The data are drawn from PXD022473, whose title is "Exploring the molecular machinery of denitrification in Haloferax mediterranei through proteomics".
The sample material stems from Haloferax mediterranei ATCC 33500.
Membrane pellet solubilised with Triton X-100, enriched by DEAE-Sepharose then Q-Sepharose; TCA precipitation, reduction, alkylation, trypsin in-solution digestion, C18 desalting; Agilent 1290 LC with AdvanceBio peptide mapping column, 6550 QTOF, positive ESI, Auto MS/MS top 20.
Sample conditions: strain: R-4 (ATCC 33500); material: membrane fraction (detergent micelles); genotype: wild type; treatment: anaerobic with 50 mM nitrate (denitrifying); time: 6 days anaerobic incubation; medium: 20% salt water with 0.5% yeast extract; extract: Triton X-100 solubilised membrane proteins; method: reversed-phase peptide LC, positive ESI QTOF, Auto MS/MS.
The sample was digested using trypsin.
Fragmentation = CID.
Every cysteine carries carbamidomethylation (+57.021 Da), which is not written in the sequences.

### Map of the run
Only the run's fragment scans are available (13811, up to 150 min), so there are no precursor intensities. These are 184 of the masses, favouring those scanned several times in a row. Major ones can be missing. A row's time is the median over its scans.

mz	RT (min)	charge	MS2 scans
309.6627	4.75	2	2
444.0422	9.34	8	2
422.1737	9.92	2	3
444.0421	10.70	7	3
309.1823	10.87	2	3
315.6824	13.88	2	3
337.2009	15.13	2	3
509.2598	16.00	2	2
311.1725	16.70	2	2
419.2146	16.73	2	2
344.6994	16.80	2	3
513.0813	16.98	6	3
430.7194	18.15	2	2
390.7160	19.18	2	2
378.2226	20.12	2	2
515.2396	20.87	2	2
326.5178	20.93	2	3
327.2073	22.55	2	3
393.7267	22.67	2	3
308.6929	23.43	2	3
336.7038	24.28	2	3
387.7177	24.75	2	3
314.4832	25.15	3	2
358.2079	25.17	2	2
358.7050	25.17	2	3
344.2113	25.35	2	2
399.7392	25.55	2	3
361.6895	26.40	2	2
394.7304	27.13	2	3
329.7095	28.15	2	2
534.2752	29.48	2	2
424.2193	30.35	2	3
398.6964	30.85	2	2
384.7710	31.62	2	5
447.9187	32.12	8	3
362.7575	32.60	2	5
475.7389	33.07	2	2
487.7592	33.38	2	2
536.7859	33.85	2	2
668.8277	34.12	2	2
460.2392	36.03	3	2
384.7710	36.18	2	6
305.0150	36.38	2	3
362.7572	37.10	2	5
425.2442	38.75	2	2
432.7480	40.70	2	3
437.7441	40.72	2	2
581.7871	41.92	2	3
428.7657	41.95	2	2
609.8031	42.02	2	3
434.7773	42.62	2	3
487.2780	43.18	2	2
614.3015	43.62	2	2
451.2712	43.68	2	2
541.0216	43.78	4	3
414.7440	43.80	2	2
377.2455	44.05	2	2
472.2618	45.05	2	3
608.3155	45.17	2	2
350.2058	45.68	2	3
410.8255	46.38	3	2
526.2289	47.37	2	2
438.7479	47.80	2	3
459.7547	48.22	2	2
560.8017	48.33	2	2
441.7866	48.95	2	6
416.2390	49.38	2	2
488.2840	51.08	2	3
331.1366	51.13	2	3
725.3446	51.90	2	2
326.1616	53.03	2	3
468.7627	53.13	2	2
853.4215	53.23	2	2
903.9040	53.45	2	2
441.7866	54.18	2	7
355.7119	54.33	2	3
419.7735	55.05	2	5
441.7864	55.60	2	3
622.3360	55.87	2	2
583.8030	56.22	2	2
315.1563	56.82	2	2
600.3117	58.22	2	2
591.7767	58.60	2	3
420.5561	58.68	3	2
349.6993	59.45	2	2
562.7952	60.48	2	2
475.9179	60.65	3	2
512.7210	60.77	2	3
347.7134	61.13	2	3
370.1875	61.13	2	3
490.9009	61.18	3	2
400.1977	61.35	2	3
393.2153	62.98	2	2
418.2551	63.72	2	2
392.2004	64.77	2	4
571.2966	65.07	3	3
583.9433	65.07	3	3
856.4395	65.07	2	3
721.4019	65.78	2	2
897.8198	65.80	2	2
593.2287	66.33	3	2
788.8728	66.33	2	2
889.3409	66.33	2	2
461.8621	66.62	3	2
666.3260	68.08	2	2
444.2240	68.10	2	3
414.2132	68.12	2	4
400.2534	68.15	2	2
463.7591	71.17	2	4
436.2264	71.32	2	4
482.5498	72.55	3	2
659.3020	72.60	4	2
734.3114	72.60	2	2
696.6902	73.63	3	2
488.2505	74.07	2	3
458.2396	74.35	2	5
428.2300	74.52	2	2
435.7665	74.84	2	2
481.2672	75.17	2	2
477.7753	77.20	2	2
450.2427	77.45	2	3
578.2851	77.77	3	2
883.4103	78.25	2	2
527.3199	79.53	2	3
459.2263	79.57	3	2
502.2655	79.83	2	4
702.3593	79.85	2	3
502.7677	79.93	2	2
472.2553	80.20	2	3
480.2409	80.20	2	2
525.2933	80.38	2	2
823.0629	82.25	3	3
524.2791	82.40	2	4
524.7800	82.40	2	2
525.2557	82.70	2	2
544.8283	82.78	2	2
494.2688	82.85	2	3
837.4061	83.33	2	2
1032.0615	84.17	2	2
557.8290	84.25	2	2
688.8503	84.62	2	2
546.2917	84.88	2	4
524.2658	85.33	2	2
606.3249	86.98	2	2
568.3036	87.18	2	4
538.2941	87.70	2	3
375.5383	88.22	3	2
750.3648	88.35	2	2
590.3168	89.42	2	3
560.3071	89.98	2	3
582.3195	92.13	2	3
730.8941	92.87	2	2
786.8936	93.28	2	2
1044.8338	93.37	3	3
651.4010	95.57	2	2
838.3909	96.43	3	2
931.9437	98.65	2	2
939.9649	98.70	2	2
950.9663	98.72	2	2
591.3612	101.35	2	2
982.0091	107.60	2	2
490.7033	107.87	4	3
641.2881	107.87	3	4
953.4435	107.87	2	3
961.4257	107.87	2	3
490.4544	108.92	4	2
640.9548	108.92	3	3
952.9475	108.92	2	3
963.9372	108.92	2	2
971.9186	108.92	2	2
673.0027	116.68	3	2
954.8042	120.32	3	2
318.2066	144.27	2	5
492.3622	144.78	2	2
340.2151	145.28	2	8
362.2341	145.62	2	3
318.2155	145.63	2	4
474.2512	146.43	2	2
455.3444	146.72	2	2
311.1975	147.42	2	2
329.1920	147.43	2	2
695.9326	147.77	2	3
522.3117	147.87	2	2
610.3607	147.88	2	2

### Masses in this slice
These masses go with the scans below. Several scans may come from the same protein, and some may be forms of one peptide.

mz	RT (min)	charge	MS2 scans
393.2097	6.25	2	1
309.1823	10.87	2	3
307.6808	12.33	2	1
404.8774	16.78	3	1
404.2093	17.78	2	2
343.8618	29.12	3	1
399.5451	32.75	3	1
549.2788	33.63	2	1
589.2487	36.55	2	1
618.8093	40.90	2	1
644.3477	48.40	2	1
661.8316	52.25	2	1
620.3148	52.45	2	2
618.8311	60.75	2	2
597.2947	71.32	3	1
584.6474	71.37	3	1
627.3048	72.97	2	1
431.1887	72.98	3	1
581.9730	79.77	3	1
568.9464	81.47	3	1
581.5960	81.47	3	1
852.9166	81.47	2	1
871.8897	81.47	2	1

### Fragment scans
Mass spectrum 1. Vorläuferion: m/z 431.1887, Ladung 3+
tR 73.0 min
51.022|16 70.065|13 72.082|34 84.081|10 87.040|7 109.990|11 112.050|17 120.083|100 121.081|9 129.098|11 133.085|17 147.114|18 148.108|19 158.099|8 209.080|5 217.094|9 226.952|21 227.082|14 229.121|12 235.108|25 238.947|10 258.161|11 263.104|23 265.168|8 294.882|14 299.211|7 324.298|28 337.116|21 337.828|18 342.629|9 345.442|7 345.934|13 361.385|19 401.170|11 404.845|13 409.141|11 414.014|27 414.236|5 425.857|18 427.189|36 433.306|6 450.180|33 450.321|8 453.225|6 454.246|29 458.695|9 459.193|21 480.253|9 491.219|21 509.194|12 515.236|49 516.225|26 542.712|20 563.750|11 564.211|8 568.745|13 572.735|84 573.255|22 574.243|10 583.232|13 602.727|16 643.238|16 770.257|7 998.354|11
Proposed peptides:
1. FDLDVPSGFEK with a calcium ion in place of two protons (+37.947 Da); the site is not settled (80%)
Protein: Gluconate dehydratase (gnaD, I3R4V0), if the peptide is right
Peak labels:
- 70.07: imm P
- 72.08: imm V
- 84.08: imm K-NH3
- 120.08: imm F
- 147.11: y(1)
- 235.11: a(2)
- 263.10: b(2)
- 401.17: y(7)++
- 450.18: y(8)-NH3++
- 458.70: y(8)++
- 491.22: b(4)
- 515.24: y(9)++
- 563.75: y(10)-H2O++
- 572.74: y(10)++

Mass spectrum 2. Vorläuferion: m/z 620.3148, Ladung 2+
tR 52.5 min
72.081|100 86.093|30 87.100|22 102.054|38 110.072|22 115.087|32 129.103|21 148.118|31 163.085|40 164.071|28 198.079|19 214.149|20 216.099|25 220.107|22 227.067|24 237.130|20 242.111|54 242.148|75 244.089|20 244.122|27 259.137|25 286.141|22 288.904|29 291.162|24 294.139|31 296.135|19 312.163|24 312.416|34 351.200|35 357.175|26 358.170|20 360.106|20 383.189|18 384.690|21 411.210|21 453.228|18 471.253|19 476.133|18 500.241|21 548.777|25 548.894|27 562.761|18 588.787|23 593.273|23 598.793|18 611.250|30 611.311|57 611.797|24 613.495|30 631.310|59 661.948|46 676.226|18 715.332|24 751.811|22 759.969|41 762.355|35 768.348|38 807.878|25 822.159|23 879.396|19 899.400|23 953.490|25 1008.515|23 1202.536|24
Proposed peptides: no confident match

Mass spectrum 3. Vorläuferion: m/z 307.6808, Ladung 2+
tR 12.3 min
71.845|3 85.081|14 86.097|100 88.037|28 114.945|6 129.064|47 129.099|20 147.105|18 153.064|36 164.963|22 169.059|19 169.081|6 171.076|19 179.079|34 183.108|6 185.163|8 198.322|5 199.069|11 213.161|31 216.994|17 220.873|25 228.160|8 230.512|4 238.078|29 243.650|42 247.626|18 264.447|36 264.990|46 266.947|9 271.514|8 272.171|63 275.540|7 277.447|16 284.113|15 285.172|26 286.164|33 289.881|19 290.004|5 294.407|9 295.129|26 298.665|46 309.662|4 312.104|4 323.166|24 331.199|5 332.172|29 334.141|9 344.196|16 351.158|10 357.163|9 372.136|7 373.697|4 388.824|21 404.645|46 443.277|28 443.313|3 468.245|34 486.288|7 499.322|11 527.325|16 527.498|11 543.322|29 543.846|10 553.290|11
Proposed peptides: no reliable match

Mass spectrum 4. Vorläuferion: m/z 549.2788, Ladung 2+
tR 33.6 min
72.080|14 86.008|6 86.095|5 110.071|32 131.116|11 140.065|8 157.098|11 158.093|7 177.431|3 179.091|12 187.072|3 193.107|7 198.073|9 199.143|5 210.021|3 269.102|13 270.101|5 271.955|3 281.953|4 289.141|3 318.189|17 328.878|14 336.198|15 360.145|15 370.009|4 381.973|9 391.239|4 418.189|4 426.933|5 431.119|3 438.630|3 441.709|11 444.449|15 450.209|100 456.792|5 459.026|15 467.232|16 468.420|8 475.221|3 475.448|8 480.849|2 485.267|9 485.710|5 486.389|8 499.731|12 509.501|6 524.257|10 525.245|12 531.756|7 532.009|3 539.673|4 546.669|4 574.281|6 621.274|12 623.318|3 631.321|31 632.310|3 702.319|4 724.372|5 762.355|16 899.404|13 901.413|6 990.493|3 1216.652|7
Proposed peptides:
1. VVHMGVGEGGR (99%)
Protein: Large ribosomal subunit protein uL5 (rpl5, P50557)
Peak labels:
- 72.08: imm V
- 110.07: imm H
- 158.09: y(1)-NH3
- 187.07: internal-GE
- 199.14: b(2)
- 269.10: internal-HM
- 318.19: b(3)-H2O
- 336.20: b(3)
- 450.21: y(9)++
- 467.23: b(4)
- 475.22: y(5)
- 524.26: b(5)
- 574.28: y(6)
- 623.32: b(6)
- 631.32: y(7)
- 762.36: y(8)
- 899.40: y(9)

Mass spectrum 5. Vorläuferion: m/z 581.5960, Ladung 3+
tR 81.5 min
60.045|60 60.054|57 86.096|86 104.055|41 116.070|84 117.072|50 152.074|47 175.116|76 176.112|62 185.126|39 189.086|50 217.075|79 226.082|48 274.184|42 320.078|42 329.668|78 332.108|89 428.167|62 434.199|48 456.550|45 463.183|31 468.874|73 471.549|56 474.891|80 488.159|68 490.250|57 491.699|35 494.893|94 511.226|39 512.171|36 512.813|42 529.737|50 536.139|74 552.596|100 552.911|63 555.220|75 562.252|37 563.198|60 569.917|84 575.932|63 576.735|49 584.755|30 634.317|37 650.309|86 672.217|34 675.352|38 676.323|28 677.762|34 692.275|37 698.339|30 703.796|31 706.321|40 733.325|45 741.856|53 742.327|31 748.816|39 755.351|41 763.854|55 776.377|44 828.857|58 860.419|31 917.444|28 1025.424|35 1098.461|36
Proposed peptides:
1. SEDILEEITGQESVR and a potassium ion in place of a proton (+37.956 Da), position not fixed by the fragments (40%)
Protein: Large ribosomal subunit protein uL5 (rpl5, P50557), if the peptide is right
Peak labels:
- 60.05: a(1)
- 86.10: imm L/I
- 175.12: y(1)
- 189.09: a(2)
- 274.18: y(2)
- 332.11: b(3)
- 490.25: y(4)
- 575.93: prec-NH3+++
- 584.76: y(10)-NH3++
- 675.35: y(6)
- 755.35: y(13)-NH3++
- 763.85: y(13)++
- 776.38: y(7)

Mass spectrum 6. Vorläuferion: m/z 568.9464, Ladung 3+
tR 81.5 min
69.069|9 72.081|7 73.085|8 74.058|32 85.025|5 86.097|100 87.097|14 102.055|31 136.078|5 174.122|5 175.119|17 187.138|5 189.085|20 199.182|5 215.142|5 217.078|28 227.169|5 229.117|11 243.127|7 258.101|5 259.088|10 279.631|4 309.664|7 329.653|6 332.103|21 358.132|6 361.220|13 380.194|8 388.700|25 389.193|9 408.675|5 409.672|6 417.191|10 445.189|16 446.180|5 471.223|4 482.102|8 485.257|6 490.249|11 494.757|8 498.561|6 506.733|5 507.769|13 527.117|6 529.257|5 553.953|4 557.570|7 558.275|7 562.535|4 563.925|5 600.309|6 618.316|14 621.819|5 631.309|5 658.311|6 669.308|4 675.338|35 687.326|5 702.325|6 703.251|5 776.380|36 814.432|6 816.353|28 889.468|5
Proposed peptides:
1. SEDILEEITGQESVR (99%)
Protein: Large ribosomal subunit protein uL5 (rpl5, P50557)
Peak labels:
- 72.08: imm V
- 74.06: imm T
- 86.10: imm L/I
- 102.06: imm E
- 175.12: y(1)
- 189.09: a(2)
- 217.08: b(2)
- 229.12: internal-DI
- 309.66: y(5)++
- 329.65: y(6)-NH3++
- 332.10: b(3)
- 361.22: y(3)
- 388.70: y(7)++
- 445.19: b(4)
- 485.26: internal-ILEE
- 490.25: y(4)
- 558.28: b(5)
- 600.31: y(5)-H2O
- 618.32: y(5)
- 621.82: y(11)-H2O++
- 658.31: y(6)-NH3
- 669.31: b(6)-H2O
- 675.34: y(6)
- 687.33: b(6)
- 776.38: y(7)
- 816.35: b(7)
- 889.47: y(8)

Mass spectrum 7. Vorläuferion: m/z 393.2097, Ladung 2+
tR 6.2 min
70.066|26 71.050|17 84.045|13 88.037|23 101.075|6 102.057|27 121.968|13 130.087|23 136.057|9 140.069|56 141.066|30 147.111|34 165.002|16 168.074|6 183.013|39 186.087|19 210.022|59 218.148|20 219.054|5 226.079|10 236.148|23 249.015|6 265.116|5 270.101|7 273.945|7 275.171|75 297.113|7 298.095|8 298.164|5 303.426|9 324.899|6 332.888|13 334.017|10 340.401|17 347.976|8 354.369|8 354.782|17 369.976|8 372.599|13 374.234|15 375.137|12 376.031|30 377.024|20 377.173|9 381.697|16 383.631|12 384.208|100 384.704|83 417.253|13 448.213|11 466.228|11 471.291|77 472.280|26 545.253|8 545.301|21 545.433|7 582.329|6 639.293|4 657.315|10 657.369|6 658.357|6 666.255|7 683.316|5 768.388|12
Proposed peptides:
1. QGEPVGAK (99%)
Protein: Large ribosomal subunit protein uL5 (rpl5, P50557)
Peak labels:
- 70.07: imm P
- 84.05: imm E-H2O
- 130.09: y(1)-NH3
- 147.11: y(1)
- 168.07: b(2)-H2O
- 186.09: b(2)
- 218.15: y(2)
- 236.15: y(5)++
- 275.17: y(3)
- 374.23: y(4)
- 384.21: prec-H2O++
- 384.70: prec-NH3++
- 471.29: y(5)
- 582.33: y(6)-H2O
- 657.37: y(7)

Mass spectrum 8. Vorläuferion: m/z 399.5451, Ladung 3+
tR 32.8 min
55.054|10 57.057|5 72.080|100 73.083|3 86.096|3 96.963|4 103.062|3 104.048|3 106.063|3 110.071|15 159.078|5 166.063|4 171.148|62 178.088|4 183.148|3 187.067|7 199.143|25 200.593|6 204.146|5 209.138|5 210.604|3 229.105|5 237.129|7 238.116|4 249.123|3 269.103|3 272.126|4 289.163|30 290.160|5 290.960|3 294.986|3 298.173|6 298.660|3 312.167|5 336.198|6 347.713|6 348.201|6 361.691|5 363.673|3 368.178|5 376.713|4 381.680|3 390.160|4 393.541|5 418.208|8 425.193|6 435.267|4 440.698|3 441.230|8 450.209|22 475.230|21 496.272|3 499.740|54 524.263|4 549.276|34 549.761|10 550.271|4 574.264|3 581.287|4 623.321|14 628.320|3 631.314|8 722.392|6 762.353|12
Against scan 4, this peptide measures about 99.07 Da heavier. Shared peaks include scan 4's b(2), y(5), y(7), y(8) and y(9)++. Shifted by that mass: that scan's b(3) to 435.27 (b(4) here), b(5) to 623.32 (b(6) here), b(6) to 722.39 (b(7) here).
Proposed peptides:
1. VVVHMGVGEGGR (99%)
Protein: Large ribosomal subunit protein uL5 (rpl5, P50557)
Peak labels:
- 72.08: imm V
- 73.08: imm V 13C
- 110.07: imm H
- 171.15: a(2)
- 199.14: b(2)
- 209.14: b(4)-H2O++
- 238.12: y(5)++
- 269.10: internal-HM
- 289.16: y(3)
- 312.17: b(6)++
- 336.20: internal-VVH
- 381.68: y(8)++
- 393.54: prec-H2O+++
- 418.21: y(4)
- 425.19: internal-VHMG
- 435.27: b(4)
- 450.21: y(9)++
- 475.23: y(5)
- 499.74: y(10)++
- 549.28: y(11)++
- 623.32: b(6)
- 631.31: y(7)
- 722.39: b(7)
- 762.35: y(8)

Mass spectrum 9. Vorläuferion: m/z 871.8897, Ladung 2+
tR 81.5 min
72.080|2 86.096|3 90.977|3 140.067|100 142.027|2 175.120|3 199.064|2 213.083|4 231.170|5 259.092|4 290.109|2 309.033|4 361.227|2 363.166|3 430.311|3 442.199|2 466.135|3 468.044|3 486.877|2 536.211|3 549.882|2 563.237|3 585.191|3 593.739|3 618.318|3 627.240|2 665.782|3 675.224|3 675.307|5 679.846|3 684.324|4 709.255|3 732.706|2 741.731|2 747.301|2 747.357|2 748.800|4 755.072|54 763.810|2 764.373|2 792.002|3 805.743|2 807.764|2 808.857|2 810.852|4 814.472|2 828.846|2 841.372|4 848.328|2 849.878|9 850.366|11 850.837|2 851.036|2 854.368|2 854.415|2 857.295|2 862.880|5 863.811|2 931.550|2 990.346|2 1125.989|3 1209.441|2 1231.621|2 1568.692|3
Proposed peptides: unknown

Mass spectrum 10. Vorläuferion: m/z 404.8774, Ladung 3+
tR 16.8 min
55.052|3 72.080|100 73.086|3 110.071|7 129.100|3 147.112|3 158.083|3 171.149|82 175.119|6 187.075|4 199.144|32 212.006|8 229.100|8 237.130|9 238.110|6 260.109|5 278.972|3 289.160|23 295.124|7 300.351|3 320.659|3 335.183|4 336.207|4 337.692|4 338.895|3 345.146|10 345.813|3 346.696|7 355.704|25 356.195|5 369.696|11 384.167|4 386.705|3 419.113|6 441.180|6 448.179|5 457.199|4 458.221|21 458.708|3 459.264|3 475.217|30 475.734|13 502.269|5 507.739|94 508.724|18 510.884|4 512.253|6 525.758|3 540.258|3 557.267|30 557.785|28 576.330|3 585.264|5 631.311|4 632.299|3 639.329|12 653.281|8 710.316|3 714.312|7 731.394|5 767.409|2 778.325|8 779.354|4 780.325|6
Relative to scan 8, this peptide measures about 16.00 Da heavier. Recurring here: scan 8's b(2), y(3), y(5) and y(7). Shifted by that mass, divided by the ion's charge: that scan's b(6) to 639.33, y(10)++ to 507.74, y(11)++ to 557.27.
Proposed peptides:
1. VVVHM[Oxidation]GVGEGGR (98%)
Protein: Large ribosomal subunit protein uL5 (rpl5, P50557)
Peak labels:
- 72.08: imm V
- 110.07: imm H
- 171.15: a(2)
- 175.12: y(1)
- 199.14: b(2)
- 289.16: y(3)
- 369.70: b(7)++
- 384.17: internal-VHM[Oxidation]
- 475.22: y(5)
- 507.74: y(10)++
- 557.27: y(11)++
- 631.31: y(7)
- 639.33: b(6)

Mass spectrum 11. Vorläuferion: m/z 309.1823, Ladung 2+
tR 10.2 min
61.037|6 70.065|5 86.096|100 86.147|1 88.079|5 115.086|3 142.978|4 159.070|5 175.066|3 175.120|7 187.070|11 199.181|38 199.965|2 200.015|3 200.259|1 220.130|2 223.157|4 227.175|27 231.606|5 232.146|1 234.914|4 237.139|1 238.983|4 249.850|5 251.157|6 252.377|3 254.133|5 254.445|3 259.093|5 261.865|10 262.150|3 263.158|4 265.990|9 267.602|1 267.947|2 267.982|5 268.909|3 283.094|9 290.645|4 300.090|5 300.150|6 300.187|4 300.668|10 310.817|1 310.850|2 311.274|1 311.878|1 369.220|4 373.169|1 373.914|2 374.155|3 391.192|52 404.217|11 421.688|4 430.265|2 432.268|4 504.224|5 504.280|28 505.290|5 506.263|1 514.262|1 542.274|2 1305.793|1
Proposed peptides: no reliable match

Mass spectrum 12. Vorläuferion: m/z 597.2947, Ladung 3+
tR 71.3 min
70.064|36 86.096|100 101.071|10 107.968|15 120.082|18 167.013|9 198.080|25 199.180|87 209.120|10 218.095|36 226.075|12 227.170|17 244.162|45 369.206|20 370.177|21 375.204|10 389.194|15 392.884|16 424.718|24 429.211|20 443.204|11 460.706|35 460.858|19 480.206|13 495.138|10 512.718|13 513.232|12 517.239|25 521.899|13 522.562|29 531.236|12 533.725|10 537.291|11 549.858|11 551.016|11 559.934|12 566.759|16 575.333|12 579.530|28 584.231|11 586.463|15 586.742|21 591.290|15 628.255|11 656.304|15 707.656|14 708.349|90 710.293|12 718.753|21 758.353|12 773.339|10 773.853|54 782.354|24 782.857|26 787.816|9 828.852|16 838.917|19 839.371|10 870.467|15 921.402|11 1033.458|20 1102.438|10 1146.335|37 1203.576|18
Proposed peptides:
1. LIQNQAVDIVAPDMPK plus a calcium ion in place of two protons (+37.947 Da), site not determined (30%)
Protein: Gluconate dehydratase (gnaD, I3R4V0), if the peptide is right
Peak labels:
- 70.06: imm P
- 86.10: imm L/I
- 101.07: imm Q
- 199.18: a(2)
- 227.17: b(2)
- 244.16: y(2)
- 375.20: y(3)
- 591.29: prec-H2O+++
- 773.34: y(14)-H2O++
- 782.35: y(14)++
- 782.86: y(14)++ 13C
- 870.47: y(8)
- 1203.58: b(11)

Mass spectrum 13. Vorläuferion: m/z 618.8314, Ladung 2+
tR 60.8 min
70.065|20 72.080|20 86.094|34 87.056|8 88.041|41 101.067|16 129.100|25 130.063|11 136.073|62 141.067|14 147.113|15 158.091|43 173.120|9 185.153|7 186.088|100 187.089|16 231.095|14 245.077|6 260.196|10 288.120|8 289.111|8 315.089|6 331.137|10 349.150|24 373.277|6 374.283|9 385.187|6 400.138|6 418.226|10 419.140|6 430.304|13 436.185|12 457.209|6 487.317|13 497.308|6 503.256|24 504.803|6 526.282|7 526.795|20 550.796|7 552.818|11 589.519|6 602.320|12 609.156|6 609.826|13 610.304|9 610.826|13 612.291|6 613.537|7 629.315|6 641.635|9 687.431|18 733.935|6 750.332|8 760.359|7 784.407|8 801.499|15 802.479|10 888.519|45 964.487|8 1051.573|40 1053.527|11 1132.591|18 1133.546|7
Proposed peptides:
1. NAYSNSLGGLIK (99%)
Protein: Halocyanin (hcpH, I3R3R2)
Peak labels:
- 86.09: imm L/I
- 87.06: a(1)
- 136.07: imm Y
- 147.11: y(1)
- 158.09: a(2)
- 186.09: b(2)
- 260.20: y(2)
- 331.14: b(3)-H2O
- 349.15: b(3)
- 373.28: y(3)
- 430.30: y(4)
- 436.19: b(4)
- 487.32: y(5)
- 609.83: prec-H2O++
- 687.43: y(7)
- 750.33: b(7)
- 801.50: y(8)
- 888.52: y(9)
- 1051.57: y(10)

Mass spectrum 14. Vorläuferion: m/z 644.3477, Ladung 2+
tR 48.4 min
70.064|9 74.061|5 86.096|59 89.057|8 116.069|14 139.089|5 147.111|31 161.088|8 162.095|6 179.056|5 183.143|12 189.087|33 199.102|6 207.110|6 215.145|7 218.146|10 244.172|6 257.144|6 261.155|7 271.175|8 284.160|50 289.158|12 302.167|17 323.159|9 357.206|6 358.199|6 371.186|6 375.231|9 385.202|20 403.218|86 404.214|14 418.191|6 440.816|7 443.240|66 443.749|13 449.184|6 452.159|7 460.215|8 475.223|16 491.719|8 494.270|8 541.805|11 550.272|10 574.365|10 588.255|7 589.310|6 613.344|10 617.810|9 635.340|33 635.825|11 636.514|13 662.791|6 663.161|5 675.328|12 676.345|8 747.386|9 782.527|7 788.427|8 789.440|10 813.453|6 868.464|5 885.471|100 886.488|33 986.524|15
Proposed peptides:
1. STLTPITVGENR (99%)
Protein: Gluconate dehydratase (gnaD, I3R4V0)
Peak labels:
- 70.06: imm P
- 86.10: imm L/I
- 161.09: a(2)
- 189.09: b(2)
- 284.16: b(3)-H2O
- 289.16: y(2)
- 302.17: b(3)
- 385.20: b(4)-H2O
- 403.22: b(4)
- 443.24: y(8)++
- 475.22: y(4)
- 541.81: y(10)-NH3++
- 613.34: b(6)
- 635.34: prec-H2O++
- 635.83: prec-NH3++
- 675.33: y(6)
- 788.43: y(7)
- 813.45: b(8)
- 868.46: y(8)-NH3
- 885.47: y(8)
- 986.52: y(9)

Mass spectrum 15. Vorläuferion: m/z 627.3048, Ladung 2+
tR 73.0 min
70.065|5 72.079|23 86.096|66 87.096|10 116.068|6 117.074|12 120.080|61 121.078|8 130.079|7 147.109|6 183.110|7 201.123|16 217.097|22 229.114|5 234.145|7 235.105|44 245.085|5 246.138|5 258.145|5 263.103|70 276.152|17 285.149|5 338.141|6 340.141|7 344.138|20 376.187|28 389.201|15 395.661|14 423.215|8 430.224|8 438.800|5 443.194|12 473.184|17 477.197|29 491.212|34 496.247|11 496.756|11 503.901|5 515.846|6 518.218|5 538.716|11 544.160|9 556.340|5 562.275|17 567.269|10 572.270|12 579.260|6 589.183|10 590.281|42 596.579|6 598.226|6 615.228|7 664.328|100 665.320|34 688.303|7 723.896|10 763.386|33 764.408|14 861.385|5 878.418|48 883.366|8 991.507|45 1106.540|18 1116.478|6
Proposed peptides:
1. FDLDVPSGFEK (99%)
Protein: Gluconate dehydratase (gnaD, I3R4V0)
Peak labels:
- 70.07: imm P
- 72.08: imm V
- 86.10: imm L/I
- 120.08: imm F
- 235.11: a(2)
- 258.15: y(2)-H2O
- 263.10: b(2)
- 276.15: y(2)
- 376.19: b(3)
- 491.21: b(4)
- 567.27: y(5)
- 572.27: b(5)-H2O
- 590.28: b(5)
- 664.33: y(6)
- 763.39: y(7)
- 861.39: y(8)-NH3
- 878.42: y(8)
- 991.51: y(9)
- 1106.54: y(10)

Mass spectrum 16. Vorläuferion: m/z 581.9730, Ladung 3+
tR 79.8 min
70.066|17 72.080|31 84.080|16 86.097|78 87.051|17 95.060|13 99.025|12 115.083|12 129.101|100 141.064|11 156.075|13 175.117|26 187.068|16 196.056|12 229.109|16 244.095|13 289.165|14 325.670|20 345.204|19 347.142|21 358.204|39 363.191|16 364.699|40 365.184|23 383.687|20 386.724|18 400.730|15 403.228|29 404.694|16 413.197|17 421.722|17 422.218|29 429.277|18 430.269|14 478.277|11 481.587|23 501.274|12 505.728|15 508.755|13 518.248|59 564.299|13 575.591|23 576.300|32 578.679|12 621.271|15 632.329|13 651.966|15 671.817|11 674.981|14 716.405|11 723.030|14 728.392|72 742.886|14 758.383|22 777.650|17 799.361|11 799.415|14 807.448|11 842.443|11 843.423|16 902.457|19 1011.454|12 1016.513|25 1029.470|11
Proposed peptides:
1. MKPFIVGENPLDIDR (99%)
Protein: Gluconate dehydratase (gnaD, I3R4V0)
Peak labels:
- 70.07: imm P
- 72.08: imm V
- 84.08: imm K-NH3
- 86.10: imm L/I
- 175.12: y(1)
- 364.70: y(6)++
- 403.23: y(3)
- 421.72: y(7)++
- 508.76: b(9)++
- 518.25: y(4)
- 576.30: prec-NH3+++
- 716.41: b(6)
- 728.39: y(6)
- 742.89: y(13)++
- 842.44: y(7)
- 902.46: b(8)
- 1011.45: y(9)-NH3
- 1016.51: b(9)

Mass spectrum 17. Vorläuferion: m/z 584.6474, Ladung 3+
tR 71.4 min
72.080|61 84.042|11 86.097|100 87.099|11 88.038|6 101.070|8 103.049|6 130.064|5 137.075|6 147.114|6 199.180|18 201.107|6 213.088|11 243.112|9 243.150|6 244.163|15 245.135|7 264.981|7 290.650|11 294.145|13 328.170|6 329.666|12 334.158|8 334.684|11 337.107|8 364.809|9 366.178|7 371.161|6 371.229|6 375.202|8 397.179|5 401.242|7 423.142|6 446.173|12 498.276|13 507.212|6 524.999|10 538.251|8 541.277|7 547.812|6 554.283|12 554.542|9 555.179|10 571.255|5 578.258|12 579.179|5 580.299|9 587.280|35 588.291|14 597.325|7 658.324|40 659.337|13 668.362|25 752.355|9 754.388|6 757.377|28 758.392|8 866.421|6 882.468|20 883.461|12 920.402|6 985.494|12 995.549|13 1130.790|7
Proposed peptides:
1. LIQNQAVDIVAPDMPK (99%)
Protein: Gluconate dehydratase (gnaD, I3R4V0)
Peak labels:
- 72.08: imm V
- 84.04: imm Q-NH3
- 86.10: imm L/I
- 87.10: imm L/I 13C
- 88.04: imm D
- 101.07: imm Q
- 147.11: y(1)
- 199.18: a(2)
- 244.16: y(2)
- 294.15: y(5)++
- 329.67: y(6)++
- 375.20: y(3)
- 580.30: b(5)-NH3
- 587.28: y(5)
- 597.33: b(5)
- 658.32: y(6)
- 668.36: b(6)
- 754.39: y(14)-H2O++
- 757.38: y(7)
- 882.47: b(8)
- 985.49: y(9)
- 995.55: b(9)

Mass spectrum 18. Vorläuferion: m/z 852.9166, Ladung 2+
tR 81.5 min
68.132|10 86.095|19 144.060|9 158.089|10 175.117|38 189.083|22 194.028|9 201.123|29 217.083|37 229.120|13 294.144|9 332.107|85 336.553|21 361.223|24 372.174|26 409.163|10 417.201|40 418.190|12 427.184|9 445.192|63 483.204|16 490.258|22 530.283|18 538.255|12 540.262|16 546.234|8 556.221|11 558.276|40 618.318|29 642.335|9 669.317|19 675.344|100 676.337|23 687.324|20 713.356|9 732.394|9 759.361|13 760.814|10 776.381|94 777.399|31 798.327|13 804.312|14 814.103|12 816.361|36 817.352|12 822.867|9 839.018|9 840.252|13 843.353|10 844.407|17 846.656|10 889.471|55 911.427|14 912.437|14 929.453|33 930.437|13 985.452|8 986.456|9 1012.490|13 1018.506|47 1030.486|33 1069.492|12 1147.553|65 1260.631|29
Same neutral mass as scan 6, in a different charge state and at about the same time. Recurring here: that scan's b(7), y(1), y(3), y(4), y(5), y(6), y(7) and y(8).
Proposed peptides:
1. SEDILEEITGQESVR (99%)
Protein: Large ribosomal subunit protein uL5 (rpl5, P50557)
Peak labels:
- 86.10: imm L/I
- 175.12: y(1)
- 189.08: a(2)
- 201.12: internal-DI-CO
- 217.08: b(2)
- 229.12: internal-DI
- 332.11: b(3)
- 361.22: y(3)
- 372.17: internal-LEE
- 427.18: b(4)-H2O
- 445.19: b(4)
- 490.26: y(4)
- 530.28: a(5)
- 540.26: b(5)-H2O
- 558.28: b(5)
- 618.32: y(5)
- 669.32: b(6)-H2O
- 675.34: y(6)
- 687.32: b(6)
- 759.36: y(7)-NH3
- 776.38: y(7)
- 816.36: b(7)
- 844.41: prec-NH3++
- 889.47: y(8)
- 911.43: b(8)-H2O
- 912.44: b(8)-H2O 13C
- 929.45: b(8)
- 1012.49: b(9)-H2O
- 1018.51: y(9)
- 1030.49: b(9)
- 1069.49: b(10)-H2O
- 1147.55: y(10)
- 1260.63: y(11)

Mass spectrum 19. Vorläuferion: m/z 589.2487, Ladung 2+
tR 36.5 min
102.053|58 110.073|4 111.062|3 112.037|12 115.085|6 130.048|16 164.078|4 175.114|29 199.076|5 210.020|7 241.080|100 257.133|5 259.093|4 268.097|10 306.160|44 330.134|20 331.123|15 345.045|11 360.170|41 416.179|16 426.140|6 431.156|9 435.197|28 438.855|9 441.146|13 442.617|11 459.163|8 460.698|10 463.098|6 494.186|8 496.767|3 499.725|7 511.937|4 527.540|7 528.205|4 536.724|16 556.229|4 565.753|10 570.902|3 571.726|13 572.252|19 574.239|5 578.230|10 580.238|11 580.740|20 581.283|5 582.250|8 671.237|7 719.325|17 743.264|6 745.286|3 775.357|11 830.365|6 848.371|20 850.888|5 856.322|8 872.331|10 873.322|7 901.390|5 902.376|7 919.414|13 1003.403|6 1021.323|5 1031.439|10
Proposed peptides:
1. [Acetyl]-SEAEFHEMR (99%)
Protein: Large ribosomal subunit protein uL5 (rpl5, P50557)
Peak labels:
- 102.05: a(1)
- 110.07: imm H
- 130.05: b(1)
- 241.08: b(2)-H2O
- 259.09: b(2)
- 306.16: y(2)
- 330.13: b(3)
- 360.17: y(5)++
- 416.18: y(6)-NH3++
- 435.20: y(3)
- 572.25: y(4)
- 580.24: prec-H2O++
- 580.74: prec-NH3++
- 719.33: y(5)
- 830.37: y(6)-H2O
- 848.37: y(6)
- 872.33: b(7)
- 901.39: y(7)-H2O
- 902.38: y(7)-NH3
- 919.41: y(7)
- 1031.44: y(8)-NH3

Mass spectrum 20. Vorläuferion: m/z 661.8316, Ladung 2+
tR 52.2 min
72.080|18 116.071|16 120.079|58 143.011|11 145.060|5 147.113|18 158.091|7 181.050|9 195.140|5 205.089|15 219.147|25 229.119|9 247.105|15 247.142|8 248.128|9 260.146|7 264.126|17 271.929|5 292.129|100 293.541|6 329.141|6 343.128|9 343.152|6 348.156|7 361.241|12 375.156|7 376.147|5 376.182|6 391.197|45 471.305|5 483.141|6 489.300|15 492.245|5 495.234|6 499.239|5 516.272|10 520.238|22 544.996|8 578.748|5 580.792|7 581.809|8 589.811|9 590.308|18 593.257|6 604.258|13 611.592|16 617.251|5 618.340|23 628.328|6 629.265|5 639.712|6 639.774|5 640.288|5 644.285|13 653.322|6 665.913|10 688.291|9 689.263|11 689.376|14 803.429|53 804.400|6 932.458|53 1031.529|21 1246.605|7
Proposed peptides:
1. SGFVENAEQTLK (99%)
Protein: Nucleotide pyrophosphatase (HFX_2137, I3R6G6)
Peak labels:
- 72.08: imm V
- 120.08: imm F
- 145.06: b(2)
- 147.11: y(1)
- 219.15: internal-FV-CO
- 229.12: internal-VE
- 247.14: internal-FV
- 292.13: b(3)
- 329.14: internal-AEQ
- 361.24: y(3)
- 376.18: internal-FVE
- 391.20: b(4)
- 489.30: y(4)
- 492.25: a(5)
- 516.27: y(9)++
- 520.24: b(5)
- 580.79: y(10)-H2O++
- 589.81: y(10)++
- 617.25: b(6)-NH3
- 618.34: y(5)
- 653.32: prec-NH3++
- 688.29: b(7)-NH3
- 689.38: y(6)
- 803.43: y(7)
- 932.46: y(8)
- 1031.53: y(9)

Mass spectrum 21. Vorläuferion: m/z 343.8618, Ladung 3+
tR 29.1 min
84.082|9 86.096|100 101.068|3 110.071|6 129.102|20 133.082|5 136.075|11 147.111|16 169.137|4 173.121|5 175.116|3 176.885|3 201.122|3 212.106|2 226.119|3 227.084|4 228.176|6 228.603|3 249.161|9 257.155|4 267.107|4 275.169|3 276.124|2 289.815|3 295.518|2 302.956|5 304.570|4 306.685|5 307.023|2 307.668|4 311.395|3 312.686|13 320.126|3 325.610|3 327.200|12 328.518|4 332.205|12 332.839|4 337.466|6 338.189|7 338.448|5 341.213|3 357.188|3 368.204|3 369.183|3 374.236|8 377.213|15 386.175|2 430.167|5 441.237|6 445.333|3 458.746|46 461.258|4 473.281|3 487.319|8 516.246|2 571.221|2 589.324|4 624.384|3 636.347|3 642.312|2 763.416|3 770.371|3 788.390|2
Proposed peptides:
1. LYEHLVQK (99%)
Protein: Gluconate dehydratase (gnaD, I3R4V0)
Peak labels:
- 86.10: imm L/I
- 110.07: imm H
- 129.10: y(1)-H2O
- 136.08: imm Y
- 147.11: y(1)
- 249.16: a(2)
- 267.11: internal-EH
- 275.17: y(2)
- 341.21: internal-LVQ
- 368.20: y(6)-H2O++
- 374.24: y(3)
- 377.21: y(6)++
- 430.17: internal-YEH
- 458.75: y(7)++
- 487.32: y(4)

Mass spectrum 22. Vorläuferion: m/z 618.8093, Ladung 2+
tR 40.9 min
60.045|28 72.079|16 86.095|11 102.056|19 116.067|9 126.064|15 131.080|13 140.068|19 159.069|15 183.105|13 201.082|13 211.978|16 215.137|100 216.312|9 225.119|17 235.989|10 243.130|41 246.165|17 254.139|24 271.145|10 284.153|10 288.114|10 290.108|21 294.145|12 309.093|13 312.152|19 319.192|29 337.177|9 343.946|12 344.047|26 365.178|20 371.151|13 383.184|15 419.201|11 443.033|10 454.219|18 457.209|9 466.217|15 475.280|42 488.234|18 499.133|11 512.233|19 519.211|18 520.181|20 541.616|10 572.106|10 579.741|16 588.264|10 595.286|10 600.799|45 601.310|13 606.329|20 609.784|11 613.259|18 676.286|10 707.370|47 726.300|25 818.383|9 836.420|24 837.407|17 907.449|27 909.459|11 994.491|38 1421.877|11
Proposed peptides:
1. ELSAETMGVTAK (99%)
Protein: Gluconate dehydratase (gnaD, I3R4V0)
Peak labels:
- 60.05: imm S
- 72.08: imm V
- 86.10: imm L/I
- 102.06: a(1)
- 215.14: a(2)
- 225.12: b(2)-H2O
- 243.13: b(2)
- 288.11: internal-SAE
- 312.15: b(3)-H2O
- 319.19: y(3)
- 383.18: b(4)-H2O
- 475.28: y(5)
- 512.23: b(5)-H2O
- 606.33: y(6)
- 707.37: y(7)
- 836.42: y(8)
- 907.45: y(9)
- 994.49: y(10)

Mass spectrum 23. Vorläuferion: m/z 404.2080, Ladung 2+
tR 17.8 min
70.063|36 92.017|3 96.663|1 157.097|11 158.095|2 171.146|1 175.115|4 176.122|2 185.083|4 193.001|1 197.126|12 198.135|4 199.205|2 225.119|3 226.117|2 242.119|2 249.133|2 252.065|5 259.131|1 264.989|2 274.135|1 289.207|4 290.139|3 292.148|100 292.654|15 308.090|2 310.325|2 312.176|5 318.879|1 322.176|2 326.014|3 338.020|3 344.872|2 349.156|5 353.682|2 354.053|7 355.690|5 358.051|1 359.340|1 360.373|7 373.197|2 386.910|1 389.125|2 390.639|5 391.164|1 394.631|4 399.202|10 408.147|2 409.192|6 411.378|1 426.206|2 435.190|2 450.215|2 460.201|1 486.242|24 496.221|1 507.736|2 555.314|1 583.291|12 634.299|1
Proposed peptides:
1. [Gln->pyro-Glu]-QIPSSHR (90%)
Protein: Large ribosomal subunit protein uL5 (rpl5, P50557)
Peak labels:
- 70.06: imm P
- 158.10: y(1)-NH3
- 175.12: y(1)
- 197.13: a(2)
- 225.12: b(2)
- 292.15: y(5)++
- 312.18: y(2)
- 322.18: b(3)
- 399.20: y(3)
- 486.24: y(4)
- 583.29: y(5)

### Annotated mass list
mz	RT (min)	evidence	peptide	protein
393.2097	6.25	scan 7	QGEPVGAK	rpl5
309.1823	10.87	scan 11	unlabelled	-
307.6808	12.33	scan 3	unlabelled	-
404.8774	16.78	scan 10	VVVHM[Oxidation]GVGEGGR	rpl5
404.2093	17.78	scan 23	[Gln->pyro-Glu]-QIPSSHR	rpl5
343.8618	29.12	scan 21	LYEHLVQK	gnaD
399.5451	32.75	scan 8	VVVHMGVGEGGR	rpl5
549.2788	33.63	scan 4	VVHMGVGEGGR	rpl5
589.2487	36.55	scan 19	[Acetyl]-SEAEFHEMR	rpl5
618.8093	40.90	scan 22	ELSAETMGVTAK	gnaD
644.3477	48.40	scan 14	STLTPITVGENR	gnaD
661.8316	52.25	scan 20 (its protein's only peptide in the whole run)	SGFVENAEQTLK	Nucleotide pyrophosphatase (I3R6G6) (rests on one peptide)
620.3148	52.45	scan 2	unlabelled	-
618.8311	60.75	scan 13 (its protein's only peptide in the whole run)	NAYSNSLGGLIK	hcpH (rests on one peptide)
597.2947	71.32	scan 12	LIQNQAVDIVAPDMPK + a calcium ion in place of two protons (+37.947 Da) (site open) (only a guess)	gnaD, if the peptide is right
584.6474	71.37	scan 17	LIQNQAVDIVAPDMPK	gnaD
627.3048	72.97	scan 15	FDLDVPSGFEK	gnaD
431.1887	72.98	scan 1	FDLDVPSGFEK, carrying a calcium ion in place of two protons (+37.947 Da) at an undetermined site (uncertain)	gnaD, if the peptide is right
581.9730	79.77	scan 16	MKPFIVGENPLDIDR	gnaD
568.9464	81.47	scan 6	SEDILEEITGQESVR	rpl5
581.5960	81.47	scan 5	SEDILEEITGQESVR plus a potassium ion in place of a proton (+37.956 Da), site not determined (only a guess)	rpl5, if the peptide is right
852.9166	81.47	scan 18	SEDILEEITGQESVR	rpl5
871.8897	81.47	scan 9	unlabelled	-

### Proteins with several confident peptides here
- Scans 4, 6, 7, 8, 10, 18, 19 and 23: 6 peptides of Large ribosomal subunit protein uL5 (rpl5, P50557). These scans cover residues 2-10, 17-28, 33-47, 61-68 and 146-152 of its 172 residues. Scan 5 may belong here too.
- Scans 14, 15, 16, 17, 21 and 22: 6 peptides of Gluconate dehydratase (gnaD, I3R4V0). These scans cover residues 19-30, 83-105, 186-196, 274-285 and 294-309 of its 412 residues. Scans 1 and 12 may belong here too.